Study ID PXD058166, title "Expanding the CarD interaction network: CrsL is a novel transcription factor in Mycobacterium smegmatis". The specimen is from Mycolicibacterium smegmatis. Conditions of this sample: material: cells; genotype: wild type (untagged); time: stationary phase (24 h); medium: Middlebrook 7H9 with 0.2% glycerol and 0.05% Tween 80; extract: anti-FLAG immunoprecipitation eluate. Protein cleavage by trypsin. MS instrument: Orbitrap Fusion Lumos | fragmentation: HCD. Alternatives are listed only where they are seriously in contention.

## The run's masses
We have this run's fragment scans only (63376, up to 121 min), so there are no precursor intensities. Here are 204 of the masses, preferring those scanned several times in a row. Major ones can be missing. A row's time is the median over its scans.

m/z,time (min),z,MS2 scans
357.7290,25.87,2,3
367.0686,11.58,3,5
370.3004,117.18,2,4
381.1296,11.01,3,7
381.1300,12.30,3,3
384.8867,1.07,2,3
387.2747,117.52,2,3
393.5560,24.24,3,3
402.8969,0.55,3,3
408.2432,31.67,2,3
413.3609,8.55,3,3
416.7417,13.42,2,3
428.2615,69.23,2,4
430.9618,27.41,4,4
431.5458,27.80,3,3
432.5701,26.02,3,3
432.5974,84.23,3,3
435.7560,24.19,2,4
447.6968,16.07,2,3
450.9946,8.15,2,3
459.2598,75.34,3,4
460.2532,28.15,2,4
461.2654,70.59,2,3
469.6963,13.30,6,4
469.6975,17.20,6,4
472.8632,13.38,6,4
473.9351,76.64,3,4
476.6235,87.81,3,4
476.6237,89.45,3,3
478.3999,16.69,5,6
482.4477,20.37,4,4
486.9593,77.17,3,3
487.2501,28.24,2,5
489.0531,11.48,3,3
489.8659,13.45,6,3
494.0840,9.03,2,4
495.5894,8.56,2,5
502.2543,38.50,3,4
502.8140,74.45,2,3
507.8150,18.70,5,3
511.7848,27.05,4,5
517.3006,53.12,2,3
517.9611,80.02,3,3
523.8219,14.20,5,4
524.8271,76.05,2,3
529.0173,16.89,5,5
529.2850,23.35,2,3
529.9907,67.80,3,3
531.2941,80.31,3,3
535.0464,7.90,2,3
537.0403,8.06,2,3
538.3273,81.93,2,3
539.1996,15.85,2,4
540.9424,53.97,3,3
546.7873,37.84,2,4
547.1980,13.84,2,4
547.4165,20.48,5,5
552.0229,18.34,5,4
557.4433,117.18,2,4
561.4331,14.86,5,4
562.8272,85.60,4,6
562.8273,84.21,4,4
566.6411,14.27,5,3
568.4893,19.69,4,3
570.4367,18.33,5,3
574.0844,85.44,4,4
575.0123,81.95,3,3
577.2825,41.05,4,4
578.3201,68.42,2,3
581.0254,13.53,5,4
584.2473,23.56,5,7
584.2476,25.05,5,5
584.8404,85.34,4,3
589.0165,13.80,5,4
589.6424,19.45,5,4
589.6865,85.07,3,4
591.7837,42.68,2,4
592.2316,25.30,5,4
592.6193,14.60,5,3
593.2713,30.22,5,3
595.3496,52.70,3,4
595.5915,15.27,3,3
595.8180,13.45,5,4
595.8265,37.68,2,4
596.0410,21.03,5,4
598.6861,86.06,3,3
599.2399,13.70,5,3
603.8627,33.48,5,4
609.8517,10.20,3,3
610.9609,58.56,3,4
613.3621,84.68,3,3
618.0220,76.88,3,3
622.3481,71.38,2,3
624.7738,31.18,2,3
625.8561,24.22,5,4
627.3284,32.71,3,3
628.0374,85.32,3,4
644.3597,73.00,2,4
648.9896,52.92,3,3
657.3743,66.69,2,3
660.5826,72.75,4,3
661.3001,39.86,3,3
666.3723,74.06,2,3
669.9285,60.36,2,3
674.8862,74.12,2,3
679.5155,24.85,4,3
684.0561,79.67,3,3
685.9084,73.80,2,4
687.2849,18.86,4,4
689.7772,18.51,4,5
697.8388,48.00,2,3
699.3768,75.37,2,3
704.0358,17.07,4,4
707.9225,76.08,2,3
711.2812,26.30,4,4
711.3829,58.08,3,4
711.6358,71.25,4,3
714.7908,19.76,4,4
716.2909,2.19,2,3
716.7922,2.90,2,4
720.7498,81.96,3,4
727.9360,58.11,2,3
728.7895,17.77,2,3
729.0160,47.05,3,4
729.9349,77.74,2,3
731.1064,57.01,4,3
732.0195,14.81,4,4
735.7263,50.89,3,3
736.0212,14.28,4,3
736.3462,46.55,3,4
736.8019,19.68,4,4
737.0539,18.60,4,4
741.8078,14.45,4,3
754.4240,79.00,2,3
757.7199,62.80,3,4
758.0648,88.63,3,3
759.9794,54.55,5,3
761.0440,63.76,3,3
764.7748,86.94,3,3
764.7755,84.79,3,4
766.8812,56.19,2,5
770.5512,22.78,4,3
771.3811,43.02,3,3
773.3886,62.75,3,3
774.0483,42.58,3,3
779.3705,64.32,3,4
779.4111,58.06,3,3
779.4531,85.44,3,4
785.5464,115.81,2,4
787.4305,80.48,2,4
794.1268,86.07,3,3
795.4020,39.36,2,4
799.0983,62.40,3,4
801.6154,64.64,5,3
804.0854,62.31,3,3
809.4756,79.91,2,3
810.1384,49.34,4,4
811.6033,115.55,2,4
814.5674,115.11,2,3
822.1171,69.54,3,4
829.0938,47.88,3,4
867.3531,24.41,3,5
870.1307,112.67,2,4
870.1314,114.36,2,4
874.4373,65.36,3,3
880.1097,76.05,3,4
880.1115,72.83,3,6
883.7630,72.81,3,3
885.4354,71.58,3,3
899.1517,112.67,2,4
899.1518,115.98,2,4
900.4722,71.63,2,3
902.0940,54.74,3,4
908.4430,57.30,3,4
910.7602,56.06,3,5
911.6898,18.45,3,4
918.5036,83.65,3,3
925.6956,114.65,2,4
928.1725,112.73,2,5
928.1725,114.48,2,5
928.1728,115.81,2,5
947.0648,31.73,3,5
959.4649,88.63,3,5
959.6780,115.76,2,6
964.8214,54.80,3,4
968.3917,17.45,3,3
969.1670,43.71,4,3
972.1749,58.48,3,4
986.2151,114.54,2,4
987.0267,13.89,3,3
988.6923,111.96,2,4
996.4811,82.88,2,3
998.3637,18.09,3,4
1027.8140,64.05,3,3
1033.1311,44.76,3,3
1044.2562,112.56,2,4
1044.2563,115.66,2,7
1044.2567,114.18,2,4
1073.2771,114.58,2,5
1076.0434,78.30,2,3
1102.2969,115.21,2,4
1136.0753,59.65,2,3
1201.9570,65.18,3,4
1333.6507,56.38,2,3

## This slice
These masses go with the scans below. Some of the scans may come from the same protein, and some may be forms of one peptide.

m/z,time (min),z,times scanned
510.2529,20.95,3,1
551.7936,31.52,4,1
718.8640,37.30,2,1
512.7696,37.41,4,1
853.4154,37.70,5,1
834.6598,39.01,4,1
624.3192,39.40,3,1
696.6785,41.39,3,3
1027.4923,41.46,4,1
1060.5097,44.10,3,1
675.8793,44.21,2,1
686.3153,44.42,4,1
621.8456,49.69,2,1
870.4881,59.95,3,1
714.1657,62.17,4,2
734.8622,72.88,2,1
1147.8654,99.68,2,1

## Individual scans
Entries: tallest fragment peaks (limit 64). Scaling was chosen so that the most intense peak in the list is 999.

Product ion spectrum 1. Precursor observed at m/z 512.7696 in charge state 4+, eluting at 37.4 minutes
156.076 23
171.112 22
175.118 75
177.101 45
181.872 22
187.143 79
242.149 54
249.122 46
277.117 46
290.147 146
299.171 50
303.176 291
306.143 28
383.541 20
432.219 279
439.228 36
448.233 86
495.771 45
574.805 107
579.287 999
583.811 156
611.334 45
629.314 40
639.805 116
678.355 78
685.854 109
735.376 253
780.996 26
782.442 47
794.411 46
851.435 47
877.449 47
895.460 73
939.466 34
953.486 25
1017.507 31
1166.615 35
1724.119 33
Possible peptides:
1. AVHKGDSVTITGFGVFEQR | high, 99%
Explained peaks: y4 at 579.287 | y2 at 303.176 | y3 at 432.219 | y6 at 735.376 | b12^2+ at 583.811 | y4^2+ at 290.147 | b14^2+ at 685.854 | b12-18^2+ at 574.805 | b9^2+ at 448.233 | y5 at 678.355 | y1 at 175.118 | b9 at 895.460 | b9-18 at 877.449 | b8 at 794.411 | FE-28 internal at 249.122 | FE internal at 277.117 | b10-18^2+ at 495.771 | b9-18^2+ at 439.228 | b12 at 1166.615 | y8 at 939.466 | TGF internal at 306.143 | b2 at 171.112

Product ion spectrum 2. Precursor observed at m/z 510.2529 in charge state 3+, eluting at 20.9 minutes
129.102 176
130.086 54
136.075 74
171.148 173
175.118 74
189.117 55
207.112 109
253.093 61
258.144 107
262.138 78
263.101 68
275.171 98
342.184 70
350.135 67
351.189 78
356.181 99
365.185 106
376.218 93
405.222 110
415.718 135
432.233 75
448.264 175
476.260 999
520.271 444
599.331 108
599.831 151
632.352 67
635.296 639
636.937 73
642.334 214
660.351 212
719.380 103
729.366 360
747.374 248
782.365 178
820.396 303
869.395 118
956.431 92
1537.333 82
Possible peptides:
1. RFTAPSSFDGSTQK | high, 99%
Explained peaks: b4 at 476.260 | y6 at 635.296 | y5 at 520.271 | b7-18 at 729.366 | b7 at 747.374 | b6-18 at 642.334 | y7 at 782.365 | y1-18 at 129.102 | a4 at 448.264 | y8 at 869.395 | b3 at 405.222 | y2-17 at 258.144 | b7-18^2+ at 365.185 | a7 at 719.380 | y2 at 275.171 | y3 at 376.218 | y9 at 956.431 | FD internal at 263.101 | SFD internal at 350.135 | y1-17 at 130.086

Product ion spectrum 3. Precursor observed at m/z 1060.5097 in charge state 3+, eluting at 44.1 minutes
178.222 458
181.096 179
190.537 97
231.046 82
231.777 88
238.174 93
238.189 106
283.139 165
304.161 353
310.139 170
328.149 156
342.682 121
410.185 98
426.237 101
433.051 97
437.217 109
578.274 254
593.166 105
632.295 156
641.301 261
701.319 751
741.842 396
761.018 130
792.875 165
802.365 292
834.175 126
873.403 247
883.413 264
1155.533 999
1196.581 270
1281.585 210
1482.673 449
Possible peptides:
1. VTLSSEHEPATEVFGLPTEPGQATPQGDER | fairly high, 90%
Explained peaks: y11 at 1155.533 | y6 at 701.319 | y14 at 1482.673 | y14^2+ at 741.842 | y2 at 304.161 | y7 at 802.365 | b8 at 883.413 | b12^2+ at 641.301 | y11^2+ at 578.274 | y8 at 873.403 | b12 at 1281.585 | PTE-18 internal at 310.139 | PGQ internal at 283.139 | b15^2+ at 792.875 | PTE internal at 328.149 | b12-18^2+ at 632.295

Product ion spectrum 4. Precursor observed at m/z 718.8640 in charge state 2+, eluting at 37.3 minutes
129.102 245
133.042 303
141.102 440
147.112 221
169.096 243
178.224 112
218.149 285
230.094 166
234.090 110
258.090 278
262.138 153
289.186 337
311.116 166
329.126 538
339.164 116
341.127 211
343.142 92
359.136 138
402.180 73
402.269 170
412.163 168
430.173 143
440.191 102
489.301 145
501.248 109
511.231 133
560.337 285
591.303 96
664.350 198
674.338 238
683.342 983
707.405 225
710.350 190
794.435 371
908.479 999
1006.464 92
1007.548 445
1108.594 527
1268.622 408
Possible peptides:
1. APC[Carbamidomethyl]TVNSFASLAAK | high, 99%
Explained peaks: y9 at 908.479 | y13^2+ at 683.342 | b3 at 329.126 | y11 at 1108.594 | y10 at 1007.548 | a2 at 141.102 | y12 at 1268.622 | y8 at 794.435 | y3 at 289.186 | C(cam) immonium at 133.042 | y2 at 218.149 | y6 at 560.337 | PC[Carbamidomethyl] internal at 258.090 | y1-18 at 129.102 | b2 at 169.096 | y13-18^2+ at 674.338 | y7 at 707.405 | y1 at 147.112 | PC[Carbamidomethyl]T-18 internal at 341.127 | p-17^2+ at 710.350 | y4 at 402.269 | b4-18 at 412.163 | PC[Carbamidomethyl]-28 internal at 230.094 | b3-18 at 311.116 | y5 at 489.301 | b4 at 430.173 | PC[Carbamidomethyl]T internal at 359.136 | b5-18 at 511.231 | a4 at 402.180

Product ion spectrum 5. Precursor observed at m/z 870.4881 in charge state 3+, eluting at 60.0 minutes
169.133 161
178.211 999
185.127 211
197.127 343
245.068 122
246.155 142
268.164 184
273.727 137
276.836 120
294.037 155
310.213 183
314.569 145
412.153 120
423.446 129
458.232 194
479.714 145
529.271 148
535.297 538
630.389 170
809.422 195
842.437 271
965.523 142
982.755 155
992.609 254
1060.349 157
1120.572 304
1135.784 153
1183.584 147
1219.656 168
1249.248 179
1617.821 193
Possible peptides:
1. LALQTGVPVIPVAMVGTDVVNPPGHK | low, 60%
2. none of these | low, 40%
Explained peaks: y5 at 535.297 | y11 at 1120.572 | b10 at 992.609 | b2 at 185.127 | y16^2+ at 809.422 | y16 at 1617.821 | PVA internal at 268.164 | PVI internal at 310.213

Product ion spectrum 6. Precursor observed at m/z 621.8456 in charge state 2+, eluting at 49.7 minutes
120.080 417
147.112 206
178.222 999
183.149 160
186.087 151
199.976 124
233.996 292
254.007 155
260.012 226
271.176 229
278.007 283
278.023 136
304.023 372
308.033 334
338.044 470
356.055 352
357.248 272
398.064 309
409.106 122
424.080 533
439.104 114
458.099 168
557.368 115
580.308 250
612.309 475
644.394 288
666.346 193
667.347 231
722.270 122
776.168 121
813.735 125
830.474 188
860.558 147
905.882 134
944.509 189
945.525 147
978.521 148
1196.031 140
Possible peptides:
1. AGGLNWSSLPLK | fairly high, 90%
Explained peaks: y6 at 644.394 | y3 at 357.248 | y1 at 147.112 | y8 at 944.509 | y7 at 830.474 | b3 at 186.087 | y5 at 557.368

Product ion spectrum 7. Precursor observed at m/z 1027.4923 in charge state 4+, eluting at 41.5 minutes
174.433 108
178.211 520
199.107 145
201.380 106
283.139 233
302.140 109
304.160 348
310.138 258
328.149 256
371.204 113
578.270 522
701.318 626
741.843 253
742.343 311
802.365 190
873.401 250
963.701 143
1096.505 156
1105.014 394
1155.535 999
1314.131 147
Against scan 3, the neutral mass is about 927.43 Da heavier. Shared peaks include that scan's y2, y6, y7, y8, y11, y11^2+ and y14^2+. Shifted by that mass, divided by the ion's charge: scan 3's b12^2+ to 1105.014 (b21^2+ here).
Possible peptides:
1. QSADAPTEKVTLSSEHEPATEVFGLPTEPGQATPQGDER | low, 60%
2. none of these | low, 40%
Explained peaks: y11 at 1155.535 | y6 at 701.318 | y11^2+ at 578.270 | b21^2+ at 1105.014 | y2 at 304.160 | y14^2+ M+1 at 742.343 | PTE-18 internal at 310.138 | PTE internal at 328.149 | y14^2+ at 741.843 | y8 at 873.401 | PGQ internal at 283.139 | y7 at 802.365 | b21-17^2+ at 1096.505 | PT internal at 199.107

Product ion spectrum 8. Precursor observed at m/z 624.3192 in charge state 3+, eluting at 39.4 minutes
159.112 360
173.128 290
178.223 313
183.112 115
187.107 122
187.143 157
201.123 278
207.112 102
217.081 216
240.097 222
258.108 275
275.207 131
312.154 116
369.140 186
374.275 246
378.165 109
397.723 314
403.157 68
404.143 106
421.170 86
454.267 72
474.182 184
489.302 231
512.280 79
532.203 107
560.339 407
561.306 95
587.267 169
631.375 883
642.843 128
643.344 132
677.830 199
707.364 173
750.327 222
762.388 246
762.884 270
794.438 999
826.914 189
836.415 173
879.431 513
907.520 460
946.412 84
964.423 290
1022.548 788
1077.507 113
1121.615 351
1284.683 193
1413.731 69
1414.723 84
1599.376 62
Possible peptides:
1. LSEQEYVDLYAADVKK | high, 99%
Explained peaks: y7 at 794.438 | y6 at 631.375 | y9 at 1022.548 | y15^2+ at 879.431 | y8 at 907.520 | y5 at 560.339 | y10 at 1121.615 | y7^2+ at 397.723 | a2 at 173.128 | b8 at 964.423 | b2 at 201.123 | EQ internal at 258.108 | y13-17^2+ at 762.884 | y3 at 374.275 | y13-18^2+ at 762.388 | y4 at 489.302 | EQ-18 internal at 240.097 | b6 at 750.327 | SE internal at 217.081 | y11 at 1284.683 | y14-18^2+ at 826.914 | SEQE internal at 474.182 | y12^2+ at 707.364 | b5 at 587.267 | y11^2+ M+1 at 643.344 | y2 at 275.207 | y11^2+ at 642.843 | b3-18 at 312.154 | b2-18 at 183.112 | b9 at 1077.507 | YVD internal at 378.165 | y10^2+ at 561.306 | QEY internal at 421.170 | y12 M+1 at 1414.723 | b8-18 at 946.412 | y8^2+ at 454.267 | y12 at 1413.731 | QEY-18 internal at 403.157

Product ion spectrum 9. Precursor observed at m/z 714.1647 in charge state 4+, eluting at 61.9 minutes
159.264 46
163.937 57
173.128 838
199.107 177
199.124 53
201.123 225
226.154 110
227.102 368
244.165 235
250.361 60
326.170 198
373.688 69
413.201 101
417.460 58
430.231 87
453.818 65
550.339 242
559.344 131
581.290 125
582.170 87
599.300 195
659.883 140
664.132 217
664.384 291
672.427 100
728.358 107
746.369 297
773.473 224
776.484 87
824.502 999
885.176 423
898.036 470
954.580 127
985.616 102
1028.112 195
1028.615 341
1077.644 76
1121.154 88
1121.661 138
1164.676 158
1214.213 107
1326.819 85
Possible peptides:
1. TVPEVSSVFIFPPKPKDVLTITLTPK | high, 99%
Explained peaks: y15^2+ at 824.502 | a2 at 173.128 | y16^2+ at 898.036 | y24^3+ at 885.176 | PE internal at 227.102 | y18^2+ M+1 at 1028.615 | y24^4+ M+1 at 664.384 | y2 at 244.165 | b2 at 201.123 | y7 at 773.473 | y24^4+ at 664.132 | VPE internal at 326.170 | y18^2+ at 1028.112 | PEVSSV internal at 599.300 | TP internal at 199.107 | y21^2+ at 1164.676 | y20^2+ M+1 at 1121.661 | y5 at 559.344 | y17^2+ at 954.580 | y2-18 at 226.154 | y22^2+ at 1214.213 | y9 at 985.616 | PEVS internal at 413.201 | y6 at 672.427 | y20^2+ at 1121.154 | y19^2+ at 1077.644

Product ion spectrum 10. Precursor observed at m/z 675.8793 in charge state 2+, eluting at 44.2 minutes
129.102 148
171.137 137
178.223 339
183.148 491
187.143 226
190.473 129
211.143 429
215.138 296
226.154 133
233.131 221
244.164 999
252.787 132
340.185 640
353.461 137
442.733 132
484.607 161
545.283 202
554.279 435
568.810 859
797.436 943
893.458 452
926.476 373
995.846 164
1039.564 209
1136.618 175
Possible peptides:
1. ITPLEPVELDPK | fairly high, 90%
Explained peaks: y2 at 244.164 | y7 at 797.436 | y10^2+ at 568.810 | PLE internal at 340.185 | PL-28 internal at 183.148 | PVELD internal at 554.279 | PL internal at 211.143 | y8 at 926.476 | b2 at 215.138 | a2 at 187.143 | y9 at 1039.564 | y10 at 1136.618 | y1-18 at 129.102 | y2-18 at 226.154

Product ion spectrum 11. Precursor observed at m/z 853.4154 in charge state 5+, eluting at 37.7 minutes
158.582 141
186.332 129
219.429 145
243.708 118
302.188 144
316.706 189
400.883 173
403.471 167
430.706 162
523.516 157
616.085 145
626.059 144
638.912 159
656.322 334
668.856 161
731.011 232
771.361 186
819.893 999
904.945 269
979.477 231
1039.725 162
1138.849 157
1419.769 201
Possible peptides:
1. QSADAPTEKVTLSSEHEPATEVFGLPTEPGQATPQGDERR | low, 60%
2. none of these | low, 40%
Explained peaks: y15^2+ at 819.893 | y12^2+ at 656.322 | y17^2+ at 904.945 | y14^2+ at 771.361

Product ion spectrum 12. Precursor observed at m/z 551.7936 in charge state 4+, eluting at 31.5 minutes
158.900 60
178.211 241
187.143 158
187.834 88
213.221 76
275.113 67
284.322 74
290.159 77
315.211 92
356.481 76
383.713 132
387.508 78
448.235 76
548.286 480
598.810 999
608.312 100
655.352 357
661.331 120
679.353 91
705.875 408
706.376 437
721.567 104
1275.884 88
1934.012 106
Possible peptides:
1. AVHKGDSVTITGFGVFEQRR | fairly high, 90%
Explained peaks: y10^2+ at 598.810 | y9^2+ at 548.286 | y12^2+ M+1 at 706.376 | y12^2+ at 705.875 | y11^2+ at 655.352 | b6 at 608.312 | b3-18 at 290.159 | b9^2+ at 448.235

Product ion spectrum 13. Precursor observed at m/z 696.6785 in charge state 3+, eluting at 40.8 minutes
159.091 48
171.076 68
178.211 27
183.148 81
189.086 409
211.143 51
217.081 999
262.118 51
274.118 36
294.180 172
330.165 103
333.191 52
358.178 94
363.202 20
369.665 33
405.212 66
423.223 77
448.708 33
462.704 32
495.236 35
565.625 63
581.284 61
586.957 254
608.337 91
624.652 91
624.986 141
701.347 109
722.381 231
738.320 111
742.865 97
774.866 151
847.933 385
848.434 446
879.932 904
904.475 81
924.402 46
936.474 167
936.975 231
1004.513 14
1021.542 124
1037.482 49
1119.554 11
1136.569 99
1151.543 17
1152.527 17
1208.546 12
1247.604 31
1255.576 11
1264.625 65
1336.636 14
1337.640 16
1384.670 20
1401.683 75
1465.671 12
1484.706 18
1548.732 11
Possible peptides:
1. SELPIM[Oxidation]HQDWLNGKEFK | high, 99%
Explained peaks: b2 at 217.081 | y14^2+ at 879.932 | y14-64^2+ M+1 at 848.434 | a2 at 189.086 | y14-64^2+ at 847.933 | y14^3+ at 586.957 | y6 at 722.381 | y15^2+ M+1 at 936.975 | y2 at 294.180 | y15^2+ at 936.474 | y12^2+ at 774.866 | y15^3+ M+1 at 624.986 | y8 at 1021.542 | PIM[Oxidation]HQD internal at 738.320 | y11^2+ at 701.347 | b3 at 330.165 | y9 at 1136.569 | y12-64^2+ at 742.865 | PIM[Oxidation] internal at 358.178 | y15^3+ at 624.652 | y5 at 608.337 | y15-64^2+ at 904.475 | LP-28 internal at 183.148 | y3 at 423.223 | y11 at 1401.683 | y3-18 at 405.212 | y10 at 1264.625 | LP internal at 211.143 | W immonium at 159.091 | PIM[Oxidation]H internal at 495.236 | y10-17 at 1247.604 | y11-17 at 1384.670 | y8-17 at 1004.513 | y12 at 1548.732

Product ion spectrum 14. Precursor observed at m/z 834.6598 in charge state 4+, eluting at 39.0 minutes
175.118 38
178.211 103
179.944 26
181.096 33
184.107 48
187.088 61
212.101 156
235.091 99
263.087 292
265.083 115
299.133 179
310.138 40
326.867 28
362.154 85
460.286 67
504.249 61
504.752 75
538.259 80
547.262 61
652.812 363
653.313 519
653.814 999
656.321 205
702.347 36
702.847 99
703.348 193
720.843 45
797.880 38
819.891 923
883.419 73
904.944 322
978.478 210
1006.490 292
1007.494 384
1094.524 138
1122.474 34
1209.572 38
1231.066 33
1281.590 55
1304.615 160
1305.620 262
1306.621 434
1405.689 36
Relative to scan 3, the neutral mass is about 156.10 Da heavier. The peaks in common include that scan's b8 and b12. Moved by the same mass, divided by the ion's charge: scan 3's y11^2+ to 656.321 (y12^2+ here), y14^2+ to 819.891 (y15^2+ here).
Possible peptides:
1. VTLSSEHEPATEVFGLPTEPGQATPQGDERR | fairly high, 90%
Explained peaks: y15^2+ at 819.891 | y17^2+ at 904.944 | y18^2+ at 978.478 | y12^2+ at 656.321 | b8 at 883.419 | b12 at 1281.590 | y13^2+ at 720.843 | y1 at 175.118
Probably co-isolated: MMVPNSPGGGYDLTAR/2 at m/z 833.39, with b2 at 263.087 | b3 at 362.154 | y4 at 460.286 | y10 at 1006.490 | y13 at 1304.615

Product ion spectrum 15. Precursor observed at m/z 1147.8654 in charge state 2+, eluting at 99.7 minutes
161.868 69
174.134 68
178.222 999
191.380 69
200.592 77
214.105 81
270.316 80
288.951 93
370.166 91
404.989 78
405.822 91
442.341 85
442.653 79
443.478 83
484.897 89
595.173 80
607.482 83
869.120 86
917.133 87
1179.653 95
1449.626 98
Possible peptides: unknown

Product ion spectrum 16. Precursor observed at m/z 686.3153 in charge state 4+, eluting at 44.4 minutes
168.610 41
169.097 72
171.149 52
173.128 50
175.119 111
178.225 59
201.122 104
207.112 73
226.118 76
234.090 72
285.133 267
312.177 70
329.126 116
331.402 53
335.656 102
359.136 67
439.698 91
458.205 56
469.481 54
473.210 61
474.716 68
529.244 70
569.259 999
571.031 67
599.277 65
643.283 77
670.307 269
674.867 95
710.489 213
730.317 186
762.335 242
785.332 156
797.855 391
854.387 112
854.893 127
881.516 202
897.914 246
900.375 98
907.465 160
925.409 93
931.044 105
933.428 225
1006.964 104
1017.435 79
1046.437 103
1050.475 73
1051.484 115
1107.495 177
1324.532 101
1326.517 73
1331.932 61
Possible peptides:
1. APC[Carbamidomethyl]TVNSFASLAAKDYFNDTPC[Carbamidomethyl]HR | high, 99%
Explained peaks: y4 at 569.259 | y13^2+ at 797.855 | y5 at 670.307 | y4^2+ at 285.133 | y15^2+ at 897.914 | y12^2+ at 762.335 | y16^2+ at 933.428 | b7 at 730.317 | y19^2+ at 1107.495 | y6 at 785.332 | y14^2+ M+1 at 854.893 | b3 at 329.126 | y14^2+ at 854.387 | y1 at 175.119 | TV internal at 201.122 | y17^2+ at 1006.964 | y8 at 1046.437 | y5^2+ at 335.656 | y10 at 1324.532 | b10-18 at 1017.435 | b6 at 643.283 | y18^2+ at 1050.475 | b2 at 169.097 | y2 at 312.177 | b5 at 529.244 | PC[Carbamidomethyl]T internal at 359.136 | PC[Carbamidomethyl]TV internal at 458.205 | TV-28 internal at 173.128

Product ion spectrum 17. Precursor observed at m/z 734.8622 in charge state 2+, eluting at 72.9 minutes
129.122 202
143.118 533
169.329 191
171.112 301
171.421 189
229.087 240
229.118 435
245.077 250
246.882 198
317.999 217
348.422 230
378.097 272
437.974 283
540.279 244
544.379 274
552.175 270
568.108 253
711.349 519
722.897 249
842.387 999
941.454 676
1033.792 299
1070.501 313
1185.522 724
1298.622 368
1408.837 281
Possible peptides:
1. AVIDEVMYELMR | high, 99%
Explained peaks: y6 at 842.387 | y9 at 1185.522 | y7 at 941.454 | a2 at 143.118 | y5 at 711.349 | ID internal at 229.118 | y8 at 1070.501 | b2 at 171.112 | DE internal at 245.077

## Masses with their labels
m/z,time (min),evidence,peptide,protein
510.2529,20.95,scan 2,RFTAPSSFDGSTQK,DUF4878 domain-containing protein (I7FWX6)
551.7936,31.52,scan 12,AVHKGDSVTITGFGVFEQRR,hup
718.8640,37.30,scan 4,APC[Carbamidomethyl]TVNSFASLAAK,Peptidyl-prolyl cis-trans isomerase (A0QWK5)
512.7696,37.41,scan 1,AVHKGDSVTITGFGVFEQR,hup
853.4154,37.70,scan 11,QSADAPTEKVTLSSEHEPATEVFGLPTEPGQATPQGDERR (uncertain),"DUF4878 domain-containing protein (I7FWX6), if the peptide is right"
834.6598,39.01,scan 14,VTLSSEHEPATEVFGLPTEPGQATPQGDERR,DUF4878 domain-containing protein (I7FWX6)
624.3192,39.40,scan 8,LSEQEYVDLYAADVKK,1-acylglycerol-3-phosphate O-acyltransferase (A0R037)
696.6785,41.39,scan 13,SELPIM[Oxidation]HQDWLNGKEFK,-
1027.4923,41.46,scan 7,QSADAPTEKVTLSSEHEPATEVFGLPTEPGQATPQGDER (uncertain),"DUF4878 domain-containing protein (I7FWX6), if the peptide is right"
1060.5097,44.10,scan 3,VTLSSEHEPATEVFGLPTEPGQATPQGDER,DUF4878 domain-containing protein (I7FWX6)
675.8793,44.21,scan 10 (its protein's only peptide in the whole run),ITPLEPVELDPK,Isochorismatase hydrolase (I7FPW5) (rests on one peptide)
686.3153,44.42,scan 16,APC[Carbamidomethyl]TVNSFASLAAKDYFNDTPC[Carbamidomethyl]HR,Peptidyl-prolyl cis-trans isomerase (A0QWK5)
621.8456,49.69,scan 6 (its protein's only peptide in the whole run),AGGLNWSSLPLK,nrdB (rests on one peptide)
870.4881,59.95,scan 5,LALQTGVPVIPVAMVGTDVVNPPGHK (uncertain),"1-acylglycerol-3-phosphate O-acyltransferase (A0R037), if the peptide is right"
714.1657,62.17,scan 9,TVPEVSSVFIFPPKPKDVLTITLTPK,-
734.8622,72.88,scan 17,AVIDEVMYELMR,1-acylglycerol-3-phosphate O-acyltransferase (A0R037)
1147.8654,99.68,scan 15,no label,-

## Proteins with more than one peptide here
- Scans 1 and 12: 2 peptides of DNA-binding protein HupB (hup, Q9ZHC5). These scans cover residues 35-54 of its 208 residues.
- Scans 2, 3 and 14: 3 peptides of DUF4878 domain-containing protein (MSMEI_0737, I7FWX6). These scans cover residues 33-76 of its 266 residues. Scans 7 and 11 may belong here too.
- Scans 4 and 16: 2 peptides of Peptidyl-prolyl cis-trans isomerase (MSMEG_2974, A0QWK5). These scans cover residues 141-164 of its 287 residues.
- Scans 8 and 17: 2 peptides of 1-acylglycerol-3-phosphate O-acyltransferase (MSMEG_4248, A0R037). These scans cover residues 195-222 of its 241 residues. Scan 5 may belong here too.